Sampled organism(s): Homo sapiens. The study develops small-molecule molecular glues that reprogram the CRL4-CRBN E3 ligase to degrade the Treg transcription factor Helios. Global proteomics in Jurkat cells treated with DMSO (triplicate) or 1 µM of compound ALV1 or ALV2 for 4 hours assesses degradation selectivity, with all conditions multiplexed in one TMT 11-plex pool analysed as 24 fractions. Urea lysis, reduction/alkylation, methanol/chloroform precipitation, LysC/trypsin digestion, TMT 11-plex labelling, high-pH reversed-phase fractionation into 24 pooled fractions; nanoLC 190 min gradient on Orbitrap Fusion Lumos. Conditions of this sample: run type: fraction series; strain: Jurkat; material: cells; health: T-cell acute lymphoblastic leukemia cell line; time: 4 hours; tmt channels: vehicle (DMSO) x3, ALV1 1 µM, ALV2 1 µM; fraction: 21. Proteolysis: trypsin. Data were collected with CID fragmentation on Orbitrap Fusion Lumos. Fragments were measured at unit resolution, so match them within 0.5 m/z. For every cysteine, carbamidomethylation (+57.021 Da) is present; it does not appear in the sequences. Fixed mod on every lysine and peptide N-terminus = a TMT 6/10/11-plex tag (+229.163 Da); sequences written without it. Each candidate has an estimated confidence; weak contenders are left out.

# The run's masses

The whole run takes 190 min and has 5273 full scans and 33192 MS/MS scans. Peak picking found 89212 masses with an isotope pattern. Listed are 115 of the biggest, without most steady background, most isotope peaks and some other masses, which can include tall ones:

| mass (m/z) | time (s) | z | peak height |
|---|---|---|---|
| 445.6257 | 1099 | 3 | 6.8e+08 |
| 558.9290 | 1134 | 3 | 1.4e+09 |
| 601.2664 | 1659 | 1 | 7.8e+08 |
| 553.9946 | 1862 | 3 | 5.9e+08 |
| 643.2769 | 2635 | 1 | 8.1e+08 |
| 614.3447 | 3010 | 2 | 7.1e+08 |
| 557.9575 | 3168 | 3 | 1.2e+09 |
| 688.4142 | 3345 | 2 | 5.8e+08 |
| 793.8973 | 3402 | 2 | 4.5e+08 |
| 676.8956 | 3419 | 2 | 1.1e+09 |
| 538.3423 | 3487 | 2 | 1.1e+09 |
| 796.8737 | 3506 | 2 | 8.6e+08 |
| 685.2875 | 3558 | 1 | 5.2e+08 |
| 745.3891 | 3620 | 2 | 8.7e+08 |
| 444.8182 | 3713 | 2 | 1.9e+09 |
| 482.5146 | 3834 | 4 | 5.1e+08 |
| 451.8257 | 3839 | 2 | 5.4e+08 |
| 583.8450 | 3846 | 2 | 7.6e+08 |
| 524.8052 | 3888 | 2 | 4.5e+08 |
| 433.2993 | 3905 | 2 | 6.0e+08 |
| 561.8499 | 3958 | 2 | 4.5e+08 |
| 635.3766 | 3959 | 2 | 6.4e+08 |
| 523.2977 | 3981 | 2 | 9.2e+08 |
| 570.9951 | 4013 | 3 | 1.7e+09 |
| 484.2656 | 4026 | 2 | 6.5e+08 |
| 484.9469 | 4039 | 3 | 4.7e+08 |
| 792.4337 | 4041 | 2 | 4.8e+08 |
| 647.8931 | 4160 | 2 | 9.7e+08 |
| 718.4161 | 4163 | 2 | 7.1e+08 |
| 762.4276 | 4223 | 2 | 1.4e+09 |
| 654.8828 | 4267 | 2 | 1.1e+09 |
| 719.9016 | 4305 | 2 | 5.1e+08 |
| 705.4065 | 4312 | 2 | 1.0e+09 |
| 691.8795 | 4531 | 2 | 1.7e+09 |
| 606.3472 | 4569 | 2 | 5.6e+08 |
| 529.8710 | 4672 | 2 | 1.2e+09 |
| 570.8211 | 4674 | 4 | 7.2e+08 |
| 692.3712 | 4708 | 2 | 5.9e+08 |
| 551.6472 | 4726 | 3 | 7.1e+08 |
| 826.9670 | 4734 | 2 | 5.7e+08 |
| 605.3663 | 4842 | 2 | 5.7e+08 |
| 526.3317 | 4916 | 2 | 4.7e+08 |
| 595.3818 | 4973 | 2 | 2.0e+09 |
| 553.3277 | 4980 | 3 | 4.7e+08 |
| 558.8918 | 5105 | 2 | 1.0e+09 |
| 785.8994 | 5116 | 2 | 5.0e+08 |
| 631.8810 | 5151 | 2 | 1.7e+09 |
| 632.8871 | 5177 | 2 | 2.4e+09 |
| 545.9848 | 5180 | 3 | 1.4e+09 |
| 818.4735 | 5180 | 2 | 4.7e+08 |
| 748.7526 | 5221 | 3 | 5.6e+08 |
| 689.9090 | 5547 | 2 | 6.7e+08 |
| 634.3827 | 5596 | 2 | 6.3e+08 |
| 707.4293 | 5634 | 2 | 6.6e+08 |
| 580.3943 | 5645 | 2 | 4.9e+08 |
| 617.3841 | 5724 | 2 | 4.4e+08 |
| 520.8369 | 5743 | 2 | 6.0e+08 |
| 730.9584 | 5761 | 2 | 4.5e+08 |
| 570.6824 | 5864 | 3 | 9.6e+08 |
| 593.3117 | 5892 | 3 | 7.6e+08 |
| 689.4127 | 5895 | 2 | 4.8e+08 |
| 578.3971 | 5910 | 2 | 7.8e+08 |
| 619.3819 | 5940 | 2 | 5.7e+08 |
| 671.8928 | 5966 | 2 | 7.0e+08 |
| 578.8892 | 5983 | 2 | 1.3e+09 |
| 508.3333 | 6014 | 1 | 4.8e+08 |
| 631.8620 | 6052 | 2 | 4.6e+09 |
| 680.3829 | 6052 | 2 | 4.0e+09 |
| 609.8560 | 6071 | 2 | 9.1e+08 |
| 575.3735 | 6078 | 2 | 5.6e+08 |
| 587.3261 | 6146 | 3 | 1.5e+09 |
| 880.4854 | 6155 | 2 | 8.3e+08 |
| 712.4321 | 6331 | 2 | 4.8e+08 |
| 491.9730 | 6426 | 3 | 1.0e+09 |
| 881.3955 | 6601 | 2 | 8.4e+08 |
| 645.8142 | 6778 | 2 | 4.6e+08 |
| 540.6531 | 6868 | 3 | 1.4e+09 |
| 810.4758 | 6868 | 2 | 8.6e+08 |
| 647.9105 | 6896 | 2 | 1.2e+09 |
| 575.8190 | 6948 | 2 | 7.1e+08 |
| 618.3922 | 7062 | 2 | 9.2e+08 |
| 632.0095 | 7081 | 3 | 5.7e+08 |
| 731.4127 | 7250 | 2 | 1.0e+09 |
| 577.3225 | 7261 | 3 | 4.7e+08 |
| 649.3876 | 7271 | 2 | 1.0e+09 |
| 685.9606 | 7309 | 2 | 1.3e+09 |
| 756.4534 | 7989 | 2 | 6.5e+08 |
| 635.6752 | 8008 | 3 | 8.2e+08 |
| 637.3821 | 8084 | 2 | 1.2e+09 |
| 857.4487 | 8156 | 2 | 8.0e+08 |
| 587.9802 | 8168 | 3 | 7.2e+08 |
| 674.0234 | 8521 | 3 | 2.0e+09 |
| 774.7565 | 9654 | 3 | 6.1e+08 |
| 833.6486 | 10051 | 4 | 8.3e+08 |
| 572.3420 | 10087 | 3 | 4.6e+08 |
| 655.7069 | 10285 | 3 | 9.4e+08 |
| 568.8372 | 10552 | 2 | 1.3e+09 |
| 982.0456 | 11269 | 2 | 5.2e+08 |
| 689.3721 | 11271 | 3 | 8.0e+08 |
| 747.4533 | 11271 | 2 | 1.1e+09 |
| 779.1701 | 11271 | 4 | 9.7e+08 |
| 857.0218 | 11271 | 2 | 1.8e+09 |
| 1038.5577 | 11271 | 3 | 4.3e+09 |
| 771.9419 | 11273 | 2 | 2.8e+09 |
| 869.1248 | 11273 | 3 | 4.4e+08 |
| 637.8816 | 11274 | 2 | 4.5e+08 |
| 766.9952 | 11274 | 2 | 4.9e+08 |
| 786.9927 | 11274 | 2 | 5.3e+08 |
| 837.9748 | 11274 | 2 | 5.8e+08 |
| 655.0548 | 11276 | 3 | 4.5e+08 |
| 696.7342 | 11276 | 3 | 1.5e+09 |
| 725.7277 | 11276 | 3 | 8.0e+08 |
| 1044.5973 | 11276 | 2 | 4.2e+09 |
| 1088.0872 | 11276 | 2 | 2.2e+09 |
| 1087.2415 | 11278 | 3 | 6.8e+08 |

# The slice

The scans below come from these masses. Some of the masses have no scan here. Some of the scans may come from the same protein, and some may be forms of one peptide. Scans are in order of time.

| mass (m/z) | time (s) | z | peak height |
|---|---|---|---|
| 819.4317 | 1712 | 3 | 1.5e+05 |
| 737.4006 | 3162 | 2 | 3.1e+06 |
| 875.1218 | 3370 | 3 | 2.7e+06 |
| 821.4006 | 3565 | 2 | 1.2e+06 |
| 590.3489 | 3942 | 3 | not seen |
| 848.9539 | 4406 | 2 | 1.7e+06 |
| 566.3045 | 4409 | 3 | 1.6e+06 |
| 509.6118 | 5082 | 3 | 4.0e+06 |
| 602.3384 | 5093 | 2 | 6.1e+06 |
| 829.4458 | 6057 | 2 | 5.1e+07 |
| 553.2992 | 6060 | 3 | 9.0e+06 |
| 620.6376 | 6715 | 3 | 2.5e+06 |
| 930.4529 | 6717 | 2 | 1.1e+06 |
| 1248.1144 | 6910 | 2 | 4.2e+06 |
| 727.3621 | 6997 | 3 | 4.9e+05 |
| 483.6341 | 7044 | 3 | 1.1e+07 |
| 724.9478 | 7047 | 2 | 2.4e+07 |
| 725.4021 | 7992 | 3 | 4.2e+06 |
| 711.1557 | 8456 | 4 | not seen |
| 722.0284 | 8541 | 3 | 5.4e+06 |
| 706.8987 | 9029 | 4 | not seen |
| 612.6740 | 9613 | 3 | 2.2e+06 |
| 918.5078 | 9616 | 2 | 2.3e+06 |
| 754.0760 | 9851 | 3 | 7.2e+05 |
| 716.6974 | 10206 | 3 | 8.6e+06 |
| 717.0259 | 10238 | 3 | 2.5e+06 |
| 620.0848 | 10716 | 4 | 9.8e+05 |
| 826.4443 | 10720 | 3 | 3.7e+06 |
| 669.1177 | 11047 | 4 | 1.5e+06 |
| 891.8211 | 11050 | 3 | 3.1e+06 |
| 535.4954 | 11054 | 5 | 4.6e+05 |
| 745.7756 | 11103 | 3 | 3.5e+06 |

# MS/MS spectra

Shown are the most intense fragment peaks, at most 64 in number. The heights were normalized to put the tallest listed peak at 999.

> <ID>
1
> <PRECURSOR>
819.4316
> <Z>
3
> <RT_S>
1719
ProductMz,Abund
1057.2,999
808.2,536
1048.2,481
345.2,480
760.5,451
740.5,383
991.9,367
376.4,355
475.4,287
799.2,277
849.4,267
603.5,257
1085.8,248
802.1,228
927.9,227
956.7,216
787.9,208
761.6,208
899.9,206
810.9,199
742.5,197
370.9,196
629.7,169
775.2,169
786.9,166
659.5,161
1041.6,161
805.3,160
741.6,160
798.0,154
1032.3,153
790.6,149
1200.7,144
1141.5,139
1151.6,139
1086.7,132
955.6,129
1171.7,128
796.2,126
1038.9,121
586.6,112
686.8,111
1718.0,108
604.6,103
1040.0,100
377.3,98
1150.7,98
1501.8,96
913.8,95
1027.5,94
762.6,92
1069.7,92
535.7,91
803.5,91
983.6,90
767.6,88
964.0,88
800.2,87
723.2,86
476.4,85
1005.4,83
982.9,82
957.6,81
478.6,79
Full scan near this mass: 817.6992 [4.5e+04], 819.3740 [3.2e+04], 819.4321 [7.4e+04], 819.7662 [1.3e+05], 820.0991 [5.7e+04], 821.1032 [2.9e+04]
Assignment: N[Deamidated]SVQTPVENSTNSQHQVK
Confidence in the match: very weak
Runners-up: NSVQ[Deamidated]TPVENSTNSQHQVK - very weak; NSVQTPVENSTNSQ[Deamidated]HQVK - very weak; NSVQTPVENSTN[Deamidated]SQHQVK - very weak
Peak annotations (top candidate):
345.2,b1
370.9,y4++
376.4,y1
377.3,y1 iso1
475.4,y2
476.4,y2 iso1
478.6,y6++
535.7,y7++
603.5,y3
604.6,y3 iso1
629.7,y9++
659.5,b4
686.8,y10++
740.5,y4
741.6,y4 iso1
760.5,b5
761.6,b5 iso1
849.4,y13++
899.9,y14++
927.9,b15++
955.6,y6
956.7,b7
957.6,b7 iso1
964.0,y15++
991.9,b16++
1032.3,b17-H2O++
1069.7,y7
1085.8,b8
1086.7,b8 iso1
1501.8,b12

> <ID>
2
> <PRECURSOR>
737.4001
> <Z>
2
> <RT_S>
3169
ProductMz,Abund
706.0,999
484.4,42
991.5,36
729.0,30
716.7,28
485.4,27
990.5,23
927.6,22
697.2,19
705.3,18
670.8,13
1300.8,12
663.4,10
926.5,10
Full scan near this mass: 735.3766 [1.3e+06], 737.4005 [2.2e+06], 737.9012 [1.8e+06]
Assignment: EQM[Oxidation]LNEPLVR
Confidence in the match: weak
Peak annotations:
484.4,y4
990.5,b6

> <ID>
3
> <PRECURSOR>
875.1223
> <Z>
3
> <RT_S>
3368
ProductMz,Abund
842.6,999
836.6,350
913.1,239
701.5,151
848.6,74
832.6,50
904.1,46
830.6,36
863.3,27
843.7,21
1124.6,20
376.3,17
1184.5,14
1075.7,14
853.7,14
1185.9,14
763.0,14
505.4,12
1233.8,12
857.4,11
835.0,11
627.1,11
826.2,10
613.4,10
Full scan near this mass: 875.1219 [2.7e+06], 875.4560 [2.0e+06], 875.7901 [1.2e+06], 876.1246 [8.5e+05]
Assignment: GSSPSIRPIQGSQGSSS[Phospho]PVEK
Confidence in the match: moderate
Runners-up: GSSPSIRPIQGSQGSS[Phospho]SPVEK - very weak
Peak annotations (top candidate):
701.5,y4
842.6,prec-H3PO4+++
913.1,b17-H3PO4++

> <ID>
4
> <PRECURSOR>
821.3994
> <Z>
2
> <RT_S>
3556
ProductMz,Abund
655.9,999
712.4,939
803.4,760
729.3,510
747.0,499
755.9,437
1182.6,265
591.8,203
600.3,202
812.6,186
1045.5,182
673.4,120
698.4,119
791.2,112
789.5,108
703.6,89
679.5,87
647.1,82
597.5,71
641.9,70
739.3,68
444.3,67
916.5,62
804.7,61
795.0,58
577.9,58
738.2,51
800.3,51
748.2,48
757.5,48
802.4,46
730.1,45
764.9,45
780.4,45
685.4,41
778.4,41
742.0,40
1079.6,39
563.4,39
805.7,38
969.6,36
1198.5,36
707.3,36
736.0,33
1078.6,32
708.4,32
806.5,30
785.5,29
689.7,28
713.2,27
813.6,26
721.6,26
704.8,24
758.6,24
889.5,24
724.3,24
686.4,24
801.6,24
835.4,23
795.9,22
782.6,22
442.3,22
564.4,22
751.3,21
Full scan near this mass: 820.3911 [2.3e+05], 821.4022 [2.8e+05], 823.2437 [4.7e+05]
Assignment: VDNDENEHQLSL
Confidence in the match: very strong
Peak annotations:
442.3,y4-H2O
444.3,b2
591.8,b8++
597.5,y5
655.9,b9++
673.4,b4
703.6,b10-H2O++
712.4,b10++
755.9,b11++
785.5,b5-NH3
802.4,b5
812.6,prec-H2O++
916.5,b6
969.6,y8
1045.5,b7
1182.6,b8
1198.5,y10

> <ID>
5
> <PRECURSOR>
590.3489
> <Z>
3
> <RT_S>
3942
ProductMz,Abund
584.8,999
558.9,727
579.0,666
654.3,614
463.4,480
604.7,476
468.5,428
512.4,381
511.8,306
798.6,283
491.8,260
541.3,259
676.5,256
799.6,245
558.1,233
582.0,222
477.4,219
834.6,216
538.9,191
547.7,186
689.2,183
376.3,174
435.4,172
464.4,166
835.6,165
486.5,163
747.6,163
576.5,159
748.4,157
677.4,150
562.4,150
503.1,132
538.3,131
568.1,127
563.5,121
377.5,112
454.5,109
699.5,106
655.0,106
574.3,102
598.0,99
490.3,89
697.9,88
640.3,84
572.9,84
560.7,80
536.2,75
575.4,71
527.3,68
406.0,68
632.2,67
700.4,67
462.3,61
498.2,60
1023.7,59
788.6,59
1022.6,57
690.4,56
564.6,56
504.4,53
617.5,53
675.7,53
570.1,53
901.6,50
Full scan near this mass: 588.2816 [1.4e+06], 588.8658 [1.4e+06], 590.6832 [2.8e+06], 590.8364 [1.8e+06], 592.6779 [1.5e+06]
Assignment: ELLNVHSANVSK
Confidence in the match: very strong
Peak annotations:
376.3,y1
463.4,y2
464.4,y2 iso1
468.5,b6++
486.5,y7++
511.8,b7++
547.7,b8++
562.4,y3
604.7,b9++
654.3,b10++
676.5,y4
699.5,b4
747.6,y5
798.6,b5
834.6,y6
1022.6,b7

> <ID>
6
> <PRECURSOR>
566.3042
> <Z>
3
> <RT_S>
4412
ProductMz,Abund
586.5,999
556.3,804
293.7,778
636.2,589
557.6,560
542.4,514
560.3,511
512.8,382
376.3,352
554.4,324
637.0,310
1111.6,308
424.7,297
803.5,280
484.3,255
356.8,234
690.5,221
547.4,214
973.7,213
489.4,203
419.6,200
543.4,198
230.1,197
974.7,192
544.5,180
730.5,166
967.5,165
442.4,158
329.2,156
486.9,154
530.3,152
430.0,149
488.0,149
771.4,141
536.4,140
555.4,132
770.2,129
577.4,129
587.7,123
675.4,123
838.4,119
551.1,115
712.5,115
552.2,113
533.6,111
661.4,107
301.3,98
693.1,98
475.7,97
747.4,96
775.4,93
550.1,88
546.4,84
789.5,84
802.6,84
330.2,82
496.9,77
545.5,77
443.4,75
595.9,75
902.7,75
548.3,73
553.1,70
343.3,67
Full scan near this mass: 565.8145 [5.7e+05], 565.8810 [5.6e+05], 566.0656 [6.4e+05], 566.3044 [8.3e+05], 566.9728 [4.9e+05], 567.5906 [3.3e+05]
Assignment: EAMNYEGSPIK
Confidence in the match: very strong
Peak annotations:
293.7,y3++
376.3,y1
419.6,b5++
484.3,b6++
489.4,y2
512.8,b7++
547.4,b8-H2O++
556.3,b8++
560.3,prec-H2O+++
586.5,y3
587.7,y3 iso1
595.9,b9-H2O++
675.4,b4
730.5,y5
838.4,b5
967.5,b6
1111.6,b8

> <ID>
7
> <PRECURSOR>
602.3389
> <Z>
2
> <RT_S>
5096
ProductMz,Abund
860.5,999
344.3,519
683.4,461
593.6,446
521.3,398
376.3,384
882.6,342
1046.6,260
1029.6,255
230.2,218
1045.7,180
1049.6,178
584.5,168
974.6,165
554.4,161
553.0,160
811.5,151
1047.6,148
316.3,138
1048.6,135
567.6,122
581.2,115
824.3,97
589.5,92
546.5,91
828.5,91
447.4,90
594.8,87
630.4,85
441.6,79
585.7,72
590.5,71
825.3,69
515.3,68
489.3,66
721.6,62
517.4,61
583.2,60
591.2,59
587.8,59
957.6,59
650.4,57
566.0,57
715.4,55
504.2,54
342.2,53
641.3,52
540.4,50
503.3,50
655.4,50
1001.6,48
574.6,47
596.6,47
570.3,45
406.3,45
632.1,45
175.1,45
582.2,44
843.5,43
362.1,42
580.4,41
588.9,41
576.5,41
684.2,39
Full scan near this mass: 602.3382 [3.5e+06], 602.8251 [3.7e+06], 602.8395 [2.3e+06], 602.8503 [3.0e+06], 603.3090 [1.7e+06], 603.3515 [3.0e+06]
Assignment: NPLEQAFR
Confidence in the match: very strong
Peak annotations:
175.1,y1
316.3,a1
344.3,b1
503.3,y4-H2O
504.2,y4-NH3
521.3,y4
554.4,b3
593.6,prec-H2O++
650.4,y5
655.4,a4
683.4,b4
811.5,b5
843.5,y7-NH3
860.5,y7
882.6,b6
1001.6,a7
1029.6,b7

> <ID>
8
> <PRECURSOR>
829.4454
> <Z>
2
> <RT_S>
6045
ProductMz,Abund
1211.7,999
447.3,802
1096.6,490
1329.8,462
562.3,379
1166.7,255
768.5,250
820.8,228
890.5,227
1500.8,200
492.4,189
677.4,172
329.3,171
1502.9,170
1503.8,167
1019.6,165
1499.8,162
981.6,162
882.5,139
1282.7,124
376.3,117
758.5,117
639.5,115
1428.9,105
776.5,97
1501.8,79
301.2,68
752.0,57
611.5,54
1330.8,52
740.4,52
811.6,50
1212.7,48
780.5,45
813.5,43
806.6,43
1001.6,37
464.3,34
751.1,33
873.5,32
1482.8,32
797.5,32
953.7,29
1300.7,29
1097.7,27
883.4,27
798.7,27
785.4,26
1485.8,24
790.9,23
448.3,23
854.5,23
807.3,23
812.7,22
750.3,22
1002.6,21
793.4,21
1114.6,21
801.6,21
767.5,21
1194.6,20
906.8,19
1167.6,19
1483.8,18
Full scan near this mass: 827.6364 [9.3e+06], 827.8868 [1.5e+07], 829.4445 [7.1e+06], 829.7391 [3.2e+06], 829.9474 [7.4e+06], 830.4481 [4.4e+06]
Assignment: VYFENVDDAK
Confidence in the match: very strong
Peak annotations:
301.2,a1
329.3,b1
376.3,y1
447.3,y2
448.3,y2 iso1
464.3,a2
492.4,b2
562.3,y3
611.5,a3
639.5,b3
677.4,y4
740.4,a4
758.5,y5-H2O
768.5,b4
776.5,y5
820.8,prec-H2O++
854.5,a5
873.5,y6-NH3
882.5,b5
883.4,b5 iso1
890.5,y6
953.7,a6
981.6,b6
1001.6,y7-H2O
1019.6,y7
1096.6,b7
1097.7,b7 iso1
1166.7,y8
1167.6,y8 iso1
1194.6,b8-NH3
1211.7,b8
1212.7,b8 iso1
1282.7,b9
1329.8,y9
1330.8,y9 iso1

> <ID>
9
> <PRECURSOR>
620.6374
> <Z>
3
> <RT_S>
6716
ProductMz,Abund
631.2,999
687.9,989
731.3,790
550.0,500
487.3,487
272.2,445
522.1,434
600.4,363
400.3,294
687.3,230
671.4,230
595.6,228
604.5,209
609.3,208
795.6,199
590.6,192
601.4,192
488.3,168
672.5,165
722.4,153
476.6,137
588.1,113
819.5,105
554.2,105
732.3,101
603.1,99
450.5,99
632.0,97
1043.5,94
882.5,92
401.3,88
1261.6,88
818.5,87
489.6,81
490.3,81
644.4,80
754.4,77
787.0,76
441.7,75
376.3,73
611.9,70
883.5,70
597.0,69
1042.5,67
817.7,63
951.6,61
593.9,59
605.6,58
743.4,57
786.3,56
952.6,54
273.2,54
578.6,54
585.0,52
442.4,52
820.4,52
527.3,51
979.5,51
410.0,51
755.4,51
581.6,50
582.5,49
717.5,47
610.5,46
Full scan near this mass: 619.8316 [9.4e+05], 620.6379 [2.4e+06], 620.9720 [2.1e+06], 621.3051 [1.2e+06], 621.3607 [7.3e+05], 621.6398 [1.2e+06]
Assignment: YETMQCFALSQPR
Confidence in the match: very strong
Peak annotations:
272.2,y2
400.3,y3
401.3,y3 iso1
410.0,y7++
487.3,y4
488.3,y4 iso1
522.1,b6++
554.2,y9++
595.6,b7++
600.4,y5
601.4,y5 iso1
631.2,b8++
671.4,y6
687.3,b9++
731.3,b10++
754.4,b4
818.5,y7
882.5,b5
1042.5,b6

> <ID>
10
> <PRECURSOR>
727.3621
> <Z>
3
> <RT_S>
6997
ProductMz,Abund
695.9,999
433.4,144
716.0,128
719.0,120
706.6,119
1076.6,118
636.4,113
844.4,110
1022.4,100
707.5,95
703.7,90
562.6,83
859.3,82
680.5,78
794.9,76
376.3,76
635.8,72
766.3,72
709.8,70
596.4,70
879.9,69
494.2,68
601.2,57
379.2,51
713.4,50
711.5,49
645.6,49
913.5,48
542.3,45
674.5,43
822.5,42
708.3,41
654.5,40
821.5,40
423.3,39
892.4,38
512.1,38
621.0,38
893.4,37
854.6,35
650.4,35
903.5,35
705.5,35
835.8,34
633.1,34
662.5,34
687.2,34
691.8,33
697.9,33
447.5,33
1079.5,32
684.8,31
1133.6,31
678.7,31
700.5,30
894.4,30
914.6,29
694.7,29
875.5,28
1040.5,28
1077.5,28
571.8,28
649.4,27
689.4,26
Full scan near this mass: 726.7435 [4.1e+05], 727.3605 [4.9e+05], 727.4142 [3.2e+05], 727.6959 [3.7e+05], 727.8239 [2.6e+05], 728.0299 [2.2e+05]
Assignment: SSQM[Oxidation]ITFTFANGGVATM[Oxidation]R
Confidence in the match: very strong
Peak annotations:
376.3,a2
423.3,y3
494.2,y4
650.4,y6
821.5,y8
844.4,b14++
892.4,y9
1022.4,b7-H2O or y10-NH3
1040.5,b7

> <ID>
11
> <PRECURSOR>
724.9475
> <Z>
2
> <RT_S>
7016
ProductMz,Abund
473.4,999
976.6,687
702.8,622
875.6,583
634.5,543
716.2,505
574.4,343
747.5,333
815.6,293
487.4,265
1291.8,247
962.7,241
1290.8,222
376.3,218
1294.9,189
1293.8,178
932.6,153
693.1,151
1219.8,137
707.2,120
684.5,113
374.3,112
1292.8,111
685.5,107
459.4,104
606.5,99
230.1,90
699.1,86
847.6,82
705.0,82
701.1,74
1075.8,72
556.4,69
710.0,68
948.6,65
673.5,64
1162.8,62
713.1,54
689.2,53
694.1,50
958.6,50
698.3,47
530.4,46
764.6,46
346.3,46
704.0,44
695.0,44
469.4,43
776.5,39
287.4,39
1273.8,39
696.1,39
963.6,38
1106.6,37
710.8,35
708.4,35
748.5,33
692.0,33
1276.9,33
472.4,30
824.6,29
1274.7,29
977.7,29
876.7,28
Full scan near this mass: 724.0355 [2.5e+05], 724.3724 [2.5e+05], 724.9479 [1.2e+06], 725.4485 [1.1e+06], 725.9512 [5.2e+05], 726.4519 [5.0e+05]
Assignment: GSLFLQTPK
Confidence in the match: very strong
Peak annotations:
287.4,b1
346.3,a2
374.3,b2
376.3,y1
459.4,a3
469.4,b3-H2O
473.4,y2
487.4,b3
556.4,y3-H2O
574.4,y3
606.5,a4
634.5,b4
684.5,y4-H2O
716.2,prec-H2O++
747.5,b5
748.5,b5 iso1
815.6,y5
847.6,a6
875.6,b6
876.7,b6 iso1
948.6,a7
958.6,b7-H2O
962.7,y6
963.6,y6 iso1
976.6,b7
977.7,b7 iso1
1075.8,y7
1162.8,y8

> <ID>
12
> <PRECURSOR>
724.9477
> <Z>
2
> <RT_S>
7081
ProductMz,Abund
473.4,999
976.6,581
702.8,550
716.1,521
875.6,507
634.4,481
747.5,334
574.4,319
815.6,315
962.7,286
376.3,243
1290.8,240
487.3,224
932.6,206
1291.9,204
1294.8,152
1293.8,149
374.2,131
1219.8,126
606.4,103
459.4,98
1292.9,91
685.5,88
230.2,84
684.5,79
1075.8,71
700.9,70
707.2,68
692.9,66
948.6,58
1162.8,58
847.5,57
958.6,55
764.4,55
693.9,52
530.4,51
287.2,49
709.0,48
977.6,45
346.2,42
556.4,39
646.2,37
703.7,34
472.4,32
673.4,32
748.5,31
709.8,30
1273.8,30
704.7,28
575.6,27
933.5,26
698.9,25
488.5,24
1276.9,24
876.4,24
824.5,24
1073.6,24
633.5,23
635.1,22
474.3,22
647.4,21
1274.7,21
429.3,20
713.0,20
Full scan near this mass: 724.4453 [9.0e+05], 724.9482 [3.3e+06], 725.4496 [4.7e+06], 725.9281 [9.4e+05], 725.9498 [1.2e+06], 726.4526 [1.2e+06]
The same precursor as scan 11. Shared peaks include scan 11's b7, y1, y2, y3, y5, y6, y7 and y8.
Assignment: GSLFLQTPK
Confidence in the match: very strong
Peak annotations:
287.2,b1
346.2,a2
374.2,b2
376.3,y1
459.4,a3
473.4,y2
474.3,y2 iso1
487.3,b3
556.4,y3-H2O
574.4,y3
575.6,y3 iso1
606.4,a4
634.4,b4
684.5,y4-H2O
685.5,y4-NH3
716.1,prec-H2O++
747.5,b5
748.5,b5 iso1
815.6,y5
847.5,a6
875.6,b6
876.4,b6 iso1
948.6,a7
958.6,b7-H2O
962.7,y6
976.6,b7
977.6,b7 iso1
1073.6,b8
1075.8,y7
1162.8,y8

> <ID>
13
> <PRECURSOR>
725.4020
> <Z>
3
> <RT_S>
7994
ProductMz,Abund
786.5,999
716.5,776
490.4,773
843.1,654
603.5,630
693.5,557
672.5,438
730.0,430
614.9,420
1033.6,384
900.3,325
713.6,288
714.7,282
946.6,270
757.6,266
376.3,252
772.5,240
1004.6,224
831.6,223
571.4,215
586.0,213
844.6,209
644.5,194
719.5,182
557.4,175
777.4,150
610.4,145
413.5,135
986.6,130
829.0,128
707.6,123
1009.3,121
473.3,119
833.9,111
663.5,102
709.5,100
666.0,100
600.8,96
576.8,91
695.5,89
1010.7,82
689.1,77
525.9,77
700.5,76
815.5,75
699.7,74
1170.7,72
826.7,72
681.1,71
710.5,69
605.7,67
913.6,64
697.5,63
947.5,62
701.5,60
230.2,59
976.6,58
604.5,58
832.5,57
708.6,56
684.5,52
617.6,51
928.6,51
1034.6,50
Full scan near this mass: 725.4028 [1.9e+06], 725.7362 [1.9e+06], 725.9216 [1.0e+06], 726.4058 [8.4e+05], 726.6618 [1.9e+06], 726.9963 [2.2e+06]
Assignment: TISLLSCHSDDLINK
Confidence in the match: very strong
Peak annotations:
376.3,y1
473.3,y2-NH3 or y10+++
490.4,y2
571.4,b8++
586.0,y8++
603.5,y3
604.5,y3 iso1
614.9,b9++
644.5,b4
663.5,b10-H2O++
666.0,y9++
672.5,b10++
700.5,y10-H2O++
709.5,y10++
716.5,y4
719.5,prec-H2O+++
730.0,b11++
757.6,b5
777.4,b12-H2O++
786.5,b12++
831.6,y5
832.5,y5 iso1
833.9,b13-H2O++
843.1,b13++
844.6,b6
900.3,b14++
913.6,y14-H2O++
928.6,y6-H2O
946.6,y6
947.5,y6 iso1
986.6,b7-H2O
1004.6,b7
1033.6,y7
1034.6,y7 iso1
1170.7,y8

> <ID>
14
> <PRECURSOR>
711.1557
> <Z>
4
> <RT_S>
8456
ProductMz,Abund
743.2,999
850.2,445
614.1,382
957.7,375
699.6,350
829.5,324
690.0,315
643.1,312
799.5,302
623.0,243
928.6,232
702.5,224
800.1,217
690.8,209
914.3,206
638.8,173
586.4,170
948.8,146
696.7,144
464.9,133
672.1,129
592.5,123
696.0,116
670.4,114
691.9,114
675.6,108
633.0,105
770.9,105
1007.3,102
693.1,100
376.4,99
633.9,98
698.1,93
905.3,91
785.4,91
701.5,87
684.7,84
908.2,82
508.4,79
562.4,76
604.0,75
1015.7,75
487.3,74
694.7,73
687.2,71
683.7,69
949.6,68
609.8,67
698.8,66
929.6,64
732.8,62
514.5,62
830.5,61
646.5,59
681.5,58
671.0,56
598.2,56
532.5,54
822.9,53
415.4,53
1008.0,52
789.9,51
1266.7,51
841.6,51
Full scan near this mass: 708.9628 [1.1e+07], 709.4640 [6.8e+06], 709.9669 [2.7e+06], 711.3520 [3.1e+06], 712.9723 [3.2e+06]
Assignment: VSAVDQVSQTISLTRPFHNGVK
Confidence in the match: very strong
Peak annotations:
376.4,y1
487.3,b3
532.5,y3
586.4,b4
592.5,y8++
638.8,y15+++
643.1,y9++
646.5,y4
670.4,b11-H2O++
672.1,y16+++
699.6,y10++
701.5,b5
743.2,y11++
799.5,y12++
829.5,b6
830.5,b6 iso1
850.2,y13++
908.2,b15++
914.3,y14++
928.6,b7
929.6,b7 iso1
957.7,y15++
1007.3,y16++
1015.7,b8
1266.7,y9-H2O

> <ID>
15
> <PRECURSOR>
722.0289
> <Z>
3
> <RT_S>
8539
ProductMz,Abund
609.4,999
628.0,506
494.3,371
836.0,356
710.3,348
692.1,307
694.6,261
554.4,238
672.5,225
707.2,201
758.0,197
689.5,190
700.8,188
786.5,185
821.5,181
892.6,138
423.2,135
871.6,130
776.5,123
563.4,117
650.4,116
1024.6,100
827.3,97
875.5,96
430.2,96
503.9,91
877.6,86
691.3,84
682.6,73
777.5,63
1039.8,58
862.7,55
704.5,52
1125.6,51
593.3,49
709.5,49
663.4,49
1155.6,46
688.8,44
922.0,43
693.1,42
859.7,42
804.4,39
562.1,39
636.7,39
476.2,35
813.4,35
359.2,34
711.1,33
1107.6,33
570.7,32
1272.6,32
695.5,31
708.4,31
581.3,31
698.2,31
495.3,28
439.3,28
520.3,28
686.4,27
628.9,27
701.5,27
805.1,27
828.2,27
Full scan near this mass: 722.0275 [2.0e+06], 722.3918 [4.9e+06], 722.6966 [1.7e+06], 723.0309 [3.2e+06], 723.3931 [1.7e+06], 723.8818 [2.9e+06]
Compared with scan 10, this peptide measures about 16.00 Da lighter. The peaks in common include scan 10's y3, y4, y6, y8 and y9. Moved by the same mass, divided by the ion's charge: scan 10's b7 to 1024.6, b14++ to 836.0.
Assignment: SSQMITFTFANGGVATM[Oxidation]R
Confidence in the match: very strong
Peak annotations:
423.2,y3
476.2,y4-H2O
494.3,y4
495.3,y4 iso1
520.3,y10++
563.4,b8++
570.7,y11++
593.3,y5
628.0,b9-H2O++
650.4,y6
663.4,b4
672.5,b10++
689.5,y7-H2O
758.0,b12++
776.5,b5
786.5,b13++
804.4,y8-NH3
821.5,y8
836.0,b14++
871.6,b15++
875.5,y9-NH3
877.6,b6
892.6,y9
922.0,b16++
1024.6,b7
1107.6,b8-H2O
1125.6,b8
1272.6,b9

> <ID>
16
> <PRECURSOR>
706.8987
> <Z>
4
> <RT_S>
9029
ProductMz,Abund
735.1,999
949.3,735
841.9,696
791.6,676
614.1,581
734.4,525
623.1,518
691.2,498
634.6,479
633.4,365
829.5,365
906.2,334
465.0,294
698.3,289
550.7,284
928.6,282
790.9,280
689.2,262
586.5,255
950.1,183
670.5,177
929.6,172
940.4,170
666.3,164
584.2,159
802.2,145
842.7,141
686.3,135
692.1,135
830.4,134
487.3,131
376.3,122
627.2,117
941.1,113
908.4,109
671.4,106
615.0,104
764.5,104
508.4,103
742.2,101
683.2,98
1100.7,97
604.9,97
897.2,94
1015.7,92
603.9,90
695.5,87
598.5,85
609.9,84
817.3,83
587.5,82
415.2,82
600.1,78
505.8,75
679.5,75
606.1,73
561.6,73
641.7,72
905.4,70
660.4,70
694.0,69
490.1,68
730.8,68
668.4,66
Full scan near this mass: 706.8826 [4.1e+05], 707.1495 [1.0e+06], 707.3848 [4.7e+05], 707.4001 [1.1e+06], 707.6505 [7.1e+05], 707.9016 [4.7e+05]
Relative to scan 14, the neutral mass is about 17.03 Da lighter. Recurring here: scan 14's b3, b4, b6, b7, b8, b15++ and y1. Moved by the same mass, divided by the ion's charge: that scan's y8++ to 584.2, y9++ to 634.6, y10++ to 691.2, y11++ to 734.4, y12++ to 790.9.
Assignment: VSAVDQVSQTISLTRPFHN[Ammonia-loss]GVK
Confidence in the match: moderate
Peak annotations:
376.3,y1
487.3,b3
490.1,y11+++
505.8,y7++
561.6,y13+++
584.2,y8++
586.5,b4
587.5,b4 iso1
623.1,b10++
633.4,y15+++
634.6,y9++
666.3,y16+++
679.5,b11++
691.2,y10++
734.4,y11++
790.9,y12++
829.5,b6
830.4,b6 iso1
841.9,y13++
905.4,y14++
908.4,b15++
928.6,b7
929.6,b7 iso1
949.3,y15++
1015.7,b8

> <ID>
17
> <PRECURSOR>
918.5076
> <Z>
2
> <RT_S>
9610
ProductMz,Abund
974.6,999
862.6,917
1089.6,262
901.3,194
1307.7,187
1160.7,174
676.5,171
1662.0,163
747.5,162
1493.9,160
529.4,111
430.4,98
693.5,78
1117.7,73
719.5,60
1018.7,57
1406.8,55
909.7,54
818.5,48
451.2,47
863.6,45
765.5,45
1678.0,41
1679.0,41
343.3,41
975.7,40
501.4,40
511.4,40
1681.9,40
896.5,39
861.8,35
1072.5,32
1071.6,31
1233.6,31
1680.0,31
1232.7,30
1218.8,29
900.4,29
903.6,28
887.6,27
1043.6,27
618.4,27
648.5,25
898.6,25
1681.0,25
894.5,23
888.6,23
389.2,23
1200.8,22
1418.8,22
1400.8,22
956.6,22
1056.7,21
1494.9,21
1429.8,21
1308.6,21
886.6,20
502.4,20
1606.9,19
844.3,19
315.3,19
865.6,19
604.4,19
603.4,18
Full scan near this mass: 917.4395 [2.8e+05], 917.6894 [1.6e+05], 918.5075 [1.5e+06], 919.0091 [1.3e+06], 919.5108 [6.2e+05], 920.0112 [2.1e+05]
Assignment: LSVFAN[Deamidated]GVVTSIQDR
Confidence in the match: very strong
Peak annotations:
315.3,a1
343.3,b1
430.4,b2
501.4,a3
511.4,b3-H2O
529.4,b3
618.4,y5
648.5,a4
676.5,b4
747.5,b5
818.5,y7
862.6,b6
863.6,b6 iso1
909.7,prec-H2O++
956.6,y9-H2O
974.6,y9
975.7,y9 iso1
1018.7,b8
1071.6,y10-H2O
1072.5,y10-NH3
1089.6,y10
1117.7,b9
1160.7,y11
1200.8,b10-H2O
1218.8,b10
1307.7,y12
1308.6,y12 iso1
1400.8,b12-H2O
1406.8,y13
1418.8,b12
1493.9,y14
1494.9,y14 iso1
1662.0,b14

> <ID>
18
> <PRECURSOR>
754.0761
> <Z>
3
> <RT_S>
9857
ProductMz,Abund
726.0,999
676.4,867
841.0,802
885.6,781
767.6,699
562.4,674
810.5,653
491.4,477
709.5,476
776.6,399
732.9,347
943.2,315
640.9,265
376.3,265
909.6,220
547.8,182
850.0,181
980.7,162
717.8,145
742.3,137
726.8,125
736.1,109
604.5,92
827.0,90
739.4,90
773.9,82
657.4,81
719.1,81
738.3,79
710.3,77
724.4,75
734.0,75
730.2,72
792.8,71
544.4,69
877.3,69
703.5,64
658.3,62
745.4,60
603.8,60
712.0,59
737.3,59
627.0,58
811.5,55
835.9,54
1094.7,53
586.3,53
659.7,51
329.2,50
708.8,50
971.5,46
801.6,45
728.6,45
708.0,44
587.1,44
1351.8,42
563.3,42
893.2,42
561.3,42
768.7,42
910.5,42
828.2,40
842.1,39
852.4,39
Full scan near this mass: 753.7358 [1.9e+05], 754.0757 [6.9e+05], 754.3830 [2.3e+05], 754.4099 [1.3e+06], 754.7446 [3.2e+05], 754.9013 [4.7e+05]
Assignment: HIDGSLNQWAVTFADK
Confidence in the match: very strong
Peak annotations:
376.3,y1
491.4,y2
544.4,y3-H2O
547.8,b8++
562.4,y3
563.3,y3 iso1
640.9,b9++
676.4,b10++
709.5,y4
726.0,b11++
739.4,b5
767.6,b12-H2O++
776.6,b12++
810.5,y5
811.5,y5 iso1
841.0,b13-H2O++
850.0,b13++
852.4,b6
885.6,b14++
909.6,y6
910.5,y6 iso1
943.2,b15++
980.7,y7
1094.7,b8
1351.8,b10

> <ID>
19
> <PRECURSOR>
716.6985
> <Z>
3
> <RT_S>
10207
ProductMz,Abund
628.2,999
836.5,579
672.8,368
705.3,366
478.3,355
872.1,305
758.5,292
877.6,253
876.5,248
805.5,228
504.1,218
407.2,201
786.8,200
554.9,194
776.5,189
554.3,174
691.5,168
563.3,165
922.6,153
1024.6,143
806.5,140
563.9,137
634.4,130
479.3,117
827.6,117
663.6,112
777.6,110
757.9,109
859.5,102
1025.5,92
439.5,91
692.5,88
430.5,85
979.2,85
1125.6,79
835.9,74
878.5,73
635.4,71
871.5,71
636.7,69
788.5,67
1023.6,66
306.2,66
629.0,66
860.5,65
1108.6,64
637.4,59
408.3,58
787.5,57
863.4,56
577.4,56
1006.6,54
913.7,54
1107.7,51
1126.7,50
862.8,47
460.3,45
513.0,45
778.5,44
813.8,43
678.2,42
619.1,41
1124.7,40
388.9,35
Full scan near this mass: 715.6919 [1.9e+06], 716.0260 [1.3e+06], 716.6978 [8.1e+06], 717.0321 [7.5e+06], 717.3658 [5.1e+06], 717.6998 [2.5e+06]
Relative to scan 15, this peptide measures about 15.99 Da lighter. The peaks in common include that scan's b5, b6, b7, b8, b10++, b12++, b13++ and b15++. Moved by the same mass: scan 15's y3 to 407.2, y4 to 478.3, y5 to 577.4, y6 to 634.4, y8 to 805.5.
Assignment: SSQMITFTFANGGVATMR
Confidence in the match: very strong
Peak annotations:
306.2,y2
407.2,y3
408.3,y3 iso1
460.3,y4-H2O
478.3,y4
479.3,y4 iso1
563.3,y11++ or b8++
577.4,y5
628.2,b9-H2O++
634.4,y6
663.6,b10-H2O++ or b4
672.8,b10++
691.5,y7
692.5,y7 iso1
757.9,b12++
776.5,b5
777.6,b5 iso1
786.8,b13++
787.5,y8-H2O
788.5,y8-NH3
805.5,y8
806.5,y8 iso1
859.5,y9-NH3 or b6-H2O
871.5,b15++
876.5,y9
877.6,b6
878.5,b6 iso1
1023.6,y10
1024.6,b7
1025.5,b7 iso1
1108.6,b8-NH3
1124.7,y11
1125.6,b8
1126.7,b8 iso1

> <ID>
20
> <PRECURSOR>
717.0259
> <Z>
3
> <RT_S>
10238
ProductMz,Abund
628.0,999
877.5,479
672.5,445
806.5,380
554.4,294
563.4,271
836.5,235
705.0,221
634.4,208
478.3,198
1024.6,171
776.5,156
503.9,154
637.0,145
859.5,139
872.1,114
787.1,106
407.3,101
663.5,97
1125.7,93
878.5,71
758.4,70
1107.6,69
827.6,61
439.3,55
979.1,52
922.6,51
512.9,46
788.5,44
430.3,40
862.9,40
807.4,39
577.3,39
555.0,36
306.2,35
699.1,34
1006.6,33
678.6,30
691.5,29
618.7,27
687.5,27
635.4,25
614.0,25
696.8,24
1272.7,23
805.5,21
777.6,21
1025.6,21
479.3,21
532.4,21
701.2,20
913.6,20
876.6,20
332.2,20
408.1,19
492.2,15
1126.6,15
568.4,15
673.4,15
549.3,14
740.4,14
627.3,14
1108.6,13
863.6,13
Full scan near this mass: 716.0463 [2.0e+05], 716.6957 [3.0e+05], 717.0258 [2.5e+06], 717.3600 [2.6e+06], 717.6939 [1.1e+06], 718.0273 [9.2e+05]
Assignment: SSQMITFTFAN[Deamidated]GGVATMR
Confidence in the match: very weak
Peak annotations:
306.2,y2
407.3,y3
408.1,y3 iso1
478.3,y4
479.3,y4 iso1
503.9,y10-H2O++
532.4,b3
563.4,y11++
577.3,y5
628.0,b9-H2O++ or y12-H2O++
634.4,y6
637.0,y12++ or b9++
663.5,b10-H2O++ or b4
672.5,b10++
678.6,y13-H2O++
687.5,y13++
691.5,y7
776.5,b5
777.6,b5 iso1
787.1,b13++
788.5,y8-H2O
806.5,y8
807.4,y8 iso1
827.6,b14-H2O++
836.5,b14++
859.5,b6-H2O
872.1,b15++
877.5,y9 or b6
922.6,b16++
979.1,b17-H2O++
1024.6,y10 or b7
1125.7,b8 or y11

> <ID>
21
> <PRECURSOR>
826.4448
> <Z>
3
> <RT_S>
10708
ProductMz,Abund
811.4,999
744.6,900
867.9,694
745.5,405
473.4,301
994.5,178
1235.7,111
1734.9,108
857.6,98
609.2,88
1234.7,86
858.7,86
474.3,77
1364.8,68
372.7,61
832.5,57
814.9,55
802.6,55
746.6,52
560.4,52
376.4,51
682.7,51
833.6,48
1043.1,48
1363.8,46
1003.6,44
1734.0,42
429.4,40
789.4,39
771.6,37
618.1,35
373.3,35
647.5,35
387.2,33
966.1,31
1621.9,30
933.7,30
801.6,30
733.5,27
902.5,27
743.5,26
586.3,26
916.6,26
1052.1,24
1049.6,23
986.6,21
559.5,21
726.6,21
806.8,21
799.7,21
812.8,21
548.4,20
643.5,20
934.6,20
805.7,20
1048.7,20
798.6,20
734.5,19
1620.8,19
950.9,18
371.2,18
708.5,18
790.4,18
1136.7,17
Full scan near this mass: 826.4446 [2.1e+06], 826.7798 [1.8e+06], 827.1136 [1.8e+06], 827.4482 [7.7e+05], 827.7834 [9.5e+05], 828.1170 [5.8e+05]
Assignment: ELNFVTDSVEQELPSSPK
Confidence in the match: very strong
Peak annotations:
376.4,y1
429.4,y6++
473.4,y2
474.3,y2 iso1
560.4,y3
586.3,b3
609.2,b9-H2O++
618.1,b9++
647.5,y4
733.5,b4
744.6,y5
745.5,y5 iso1
811.4,b12++
832.5,b5
857.6,y6
867.9,b13++
933.7,b6
934.6,b6 iso1
986.6,y7
1048.7,b7
1234.7,b9
1363.8,b10
1620.8,b12
1734.0,b13

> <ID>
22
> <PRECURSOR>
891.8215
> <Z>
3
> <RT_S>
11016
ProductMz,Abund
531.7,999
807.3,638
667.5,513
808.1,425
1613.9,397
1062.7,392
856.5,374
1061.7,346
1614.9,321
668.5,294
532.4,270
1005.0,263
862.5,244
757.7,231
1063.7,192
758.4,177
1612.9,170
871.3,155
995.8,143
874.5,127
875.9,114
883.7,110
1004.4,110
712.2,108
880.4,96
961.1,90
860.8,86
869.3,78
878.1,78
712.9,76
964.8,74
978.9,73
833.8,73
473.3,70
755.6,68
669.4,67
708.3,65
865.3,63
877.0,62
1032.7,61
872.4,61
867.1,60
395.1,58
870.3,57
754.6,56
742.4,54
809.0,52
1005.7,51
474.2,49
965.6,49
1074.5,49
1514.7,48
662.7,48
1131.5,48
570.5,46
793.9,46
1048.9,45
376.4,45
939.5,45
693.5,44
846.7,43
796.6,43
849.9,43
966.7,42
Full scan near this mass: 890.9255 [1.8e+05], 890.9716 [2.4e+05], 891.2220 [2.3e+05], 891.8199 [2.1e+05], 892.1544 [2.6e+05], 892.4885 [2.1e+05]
Assignment: HGTDLWLDSCVVPPLSPPPK
Confidence in the match: very strong
Peak annotations:
376.4,y1
473.3,y2
531.7,y8++
570.5,y3
667.5,y4
668.5,y4 iso1
754.6,y5
757.7,b11++
807.3,b12++
939.5,b6
964.8,y7
965.6,y7 iso1
1004.4,b16++
1061.7,y8
1612.9,b12

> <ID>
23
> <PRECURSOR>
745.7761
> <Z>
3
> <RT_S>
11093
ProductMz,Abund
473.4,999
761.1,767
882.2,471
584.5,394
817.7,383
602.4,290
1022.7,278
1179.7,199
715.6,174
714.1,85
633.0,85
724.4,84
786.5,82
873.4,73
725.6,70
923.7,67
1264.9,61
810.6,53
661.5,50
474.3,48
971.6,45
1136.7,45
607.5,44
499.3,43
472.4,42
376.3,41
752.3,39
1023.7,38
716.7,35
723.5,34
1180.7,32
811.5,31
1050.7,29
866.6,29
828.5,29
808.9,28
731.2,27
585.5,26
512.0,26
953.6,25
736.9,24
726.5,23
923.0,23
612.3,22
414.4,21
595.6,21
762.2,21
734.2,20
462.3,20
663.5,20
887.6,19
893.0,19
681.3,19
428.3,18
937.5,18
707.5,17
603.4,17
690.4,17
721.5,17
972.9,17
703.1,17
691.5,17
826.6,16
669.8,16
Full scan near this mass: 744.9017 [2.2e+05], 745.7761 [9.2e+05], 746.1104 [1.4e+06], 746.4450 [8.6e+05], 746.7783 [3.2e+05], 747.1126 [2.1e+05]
Assignment: ALGIPELVNQGQALEPK
Confidence in the match: very strong
Peak annotations:
376.3,y1
414.4,b2
473.4,y2
474.3,y2 iso1
512.0,b8++
584.5,b4
602.4,y3
603.4,y3 iso1
607.5,y9++
633.0,b10++
661.5,b11++
715.6,y4
716.7,y4 iso1
761.1,b13++
786.5,y5
810.6,b6
811.5,b6 iso1
817.7,b14++
882.2,b15++
923.7,b7
953.6,y7-H2O
971.6,y7
1022.7,b8
1023.7,b8 iso1
1136.7,b9
1264.9,b10

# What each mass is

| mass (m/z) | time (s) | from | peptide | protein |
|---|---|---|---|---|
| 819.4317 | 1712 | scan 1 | N[Deamidated]SVQTPVENSTNSQHQVK (site uncertain) | DDX20 |
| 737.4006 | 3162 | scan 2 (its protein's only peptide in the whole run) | EQM[Oxidation]LNEPLVR (uncertain) | GAN, if the peptide is right (rests on one peptide) |
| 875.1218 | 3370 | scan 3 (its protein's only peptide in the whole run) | GSSPSIRPIQGSQGSSS[Phospho]PVEK (site uncertain) | BAP1 (rests on one peptide) |
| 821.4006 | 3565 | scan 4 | VDNDENEHQLSL | NPM1 |
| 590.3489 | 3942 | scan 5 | ELLNVHSANVSK | ASPM |
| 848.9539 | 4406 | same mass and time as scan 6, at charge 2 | EAMNYEGSPIK | NPM1 |
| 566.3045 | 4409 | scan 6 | EAMNYEGSPIK | NPM1 |
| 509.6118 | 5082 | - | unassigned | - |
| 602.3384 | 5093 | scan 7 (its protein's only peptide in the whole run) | NPLEQAFR | FAR1 (rests on one peptide) |
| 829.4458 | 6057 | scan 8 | VYFENVDDAK | TRA2B |
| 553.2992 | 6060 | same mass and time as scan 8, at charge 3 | VYFENVDDAK | TRA2B |
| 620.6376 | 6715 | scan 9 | YETMQCFALSQPR | NCOA3 |
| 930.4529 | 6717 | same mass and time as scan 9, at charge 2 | YETMQCFALSQPR | NCOA3 |
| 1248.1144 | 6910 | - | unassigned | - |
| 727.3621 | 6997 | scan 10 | SSQM[Oxidation]ITFTFANGGVATM[Oxidation]R | PGM2 |
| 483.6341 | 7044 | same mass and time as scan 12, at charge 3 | GSLFLQTPK | LDHB |
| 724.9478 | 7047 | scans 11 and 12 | GSLFLQTPK | LDHB |
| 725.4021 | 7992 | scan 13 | TISLLSCHSDDLINK | ASPM |
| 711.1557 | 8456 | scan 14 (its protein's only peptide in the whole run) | VSAVDQVSQTISLTRPFHNGVK | EDC3 (rests on one peptide) |
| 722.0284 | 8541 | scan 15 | SSQMITFTFANGGVATM[Oxidation]R | PGM2 |
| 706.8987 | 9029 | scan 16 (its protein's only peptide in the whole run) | VSAVDQVSQTISLTRPFHN[Ammonia-loss]GVK (uncertain) | EDC3, if the peptide is right (rests on one peptide) |
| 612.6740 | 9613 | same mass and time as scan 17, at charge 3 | LSVFAN[Deamidated]GVVTSIQDR | ARFGAP3 |
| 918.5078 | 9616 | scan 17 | LSVFAN[Deamidated]GVVTSIQDR | ARFGAP3 |
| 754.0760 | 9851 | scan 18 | HIDGSLNQWAVTFADK | DMXL2 |
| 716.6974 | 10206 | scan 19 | SSQMITFTFANGGVATMR | PGM2 |
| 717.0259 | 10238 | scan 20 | SSQMITFTFAN[Deamidated]GGVATMR (only a guess) | PGM2, if the peptide is right |
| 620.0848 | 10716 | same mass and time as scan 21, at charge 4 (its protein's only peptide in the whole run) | ELNFVTDSVEQELPSSPK | CEP76 (rests on one peptide) |
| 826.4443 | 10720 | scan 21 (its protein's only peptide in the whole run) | ELNFVTDSVEQELPSSPK | CEP76 (rests on one peptide) |
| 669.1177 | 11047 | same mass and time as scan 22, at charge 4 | HGTDLWLDSCVVPPLSPPPK | ARFGAP3 |
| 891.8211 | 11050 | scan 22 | HGTDLWLDSCVVPPLSPPPK | ARFGAP3 |
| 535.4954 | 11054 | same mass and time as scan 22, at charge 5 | HGTDLWLDSCVVPPLSPPPK | ARFGAP3 |
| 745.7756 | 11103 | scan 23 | ALGIPELVNQGQALEPK | NCOA3 |

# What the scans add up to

- Scans 4 and 6: 2 peptides of Nucleophosmin (NPM1, P06748). These scans cover residues 33-44 and 63-73 of its 294 residues.
- Scans 5 and 13: 2 peptides of Abnormal spindle-like microcephaly-associated protein (ASPM, Q8IZT6). These scans cover residues 257-268 and 1082-1096 of its 3477 residues.
- Scans 9 and 23: 2 peptides of Nuclear receptor coactivator 3 (NCOA3, Q9Y6Q9). These scans cover residues 221-233 and 1075-1091 of its 1424 residues.
- Scans 17 and 22: 2 peptides of ADP-ribosylation factor GTPase-activating protein 3 (ARFGAP3, Q9NP61). These scans cover residues 128-147 and 499-513 of its 516 residues.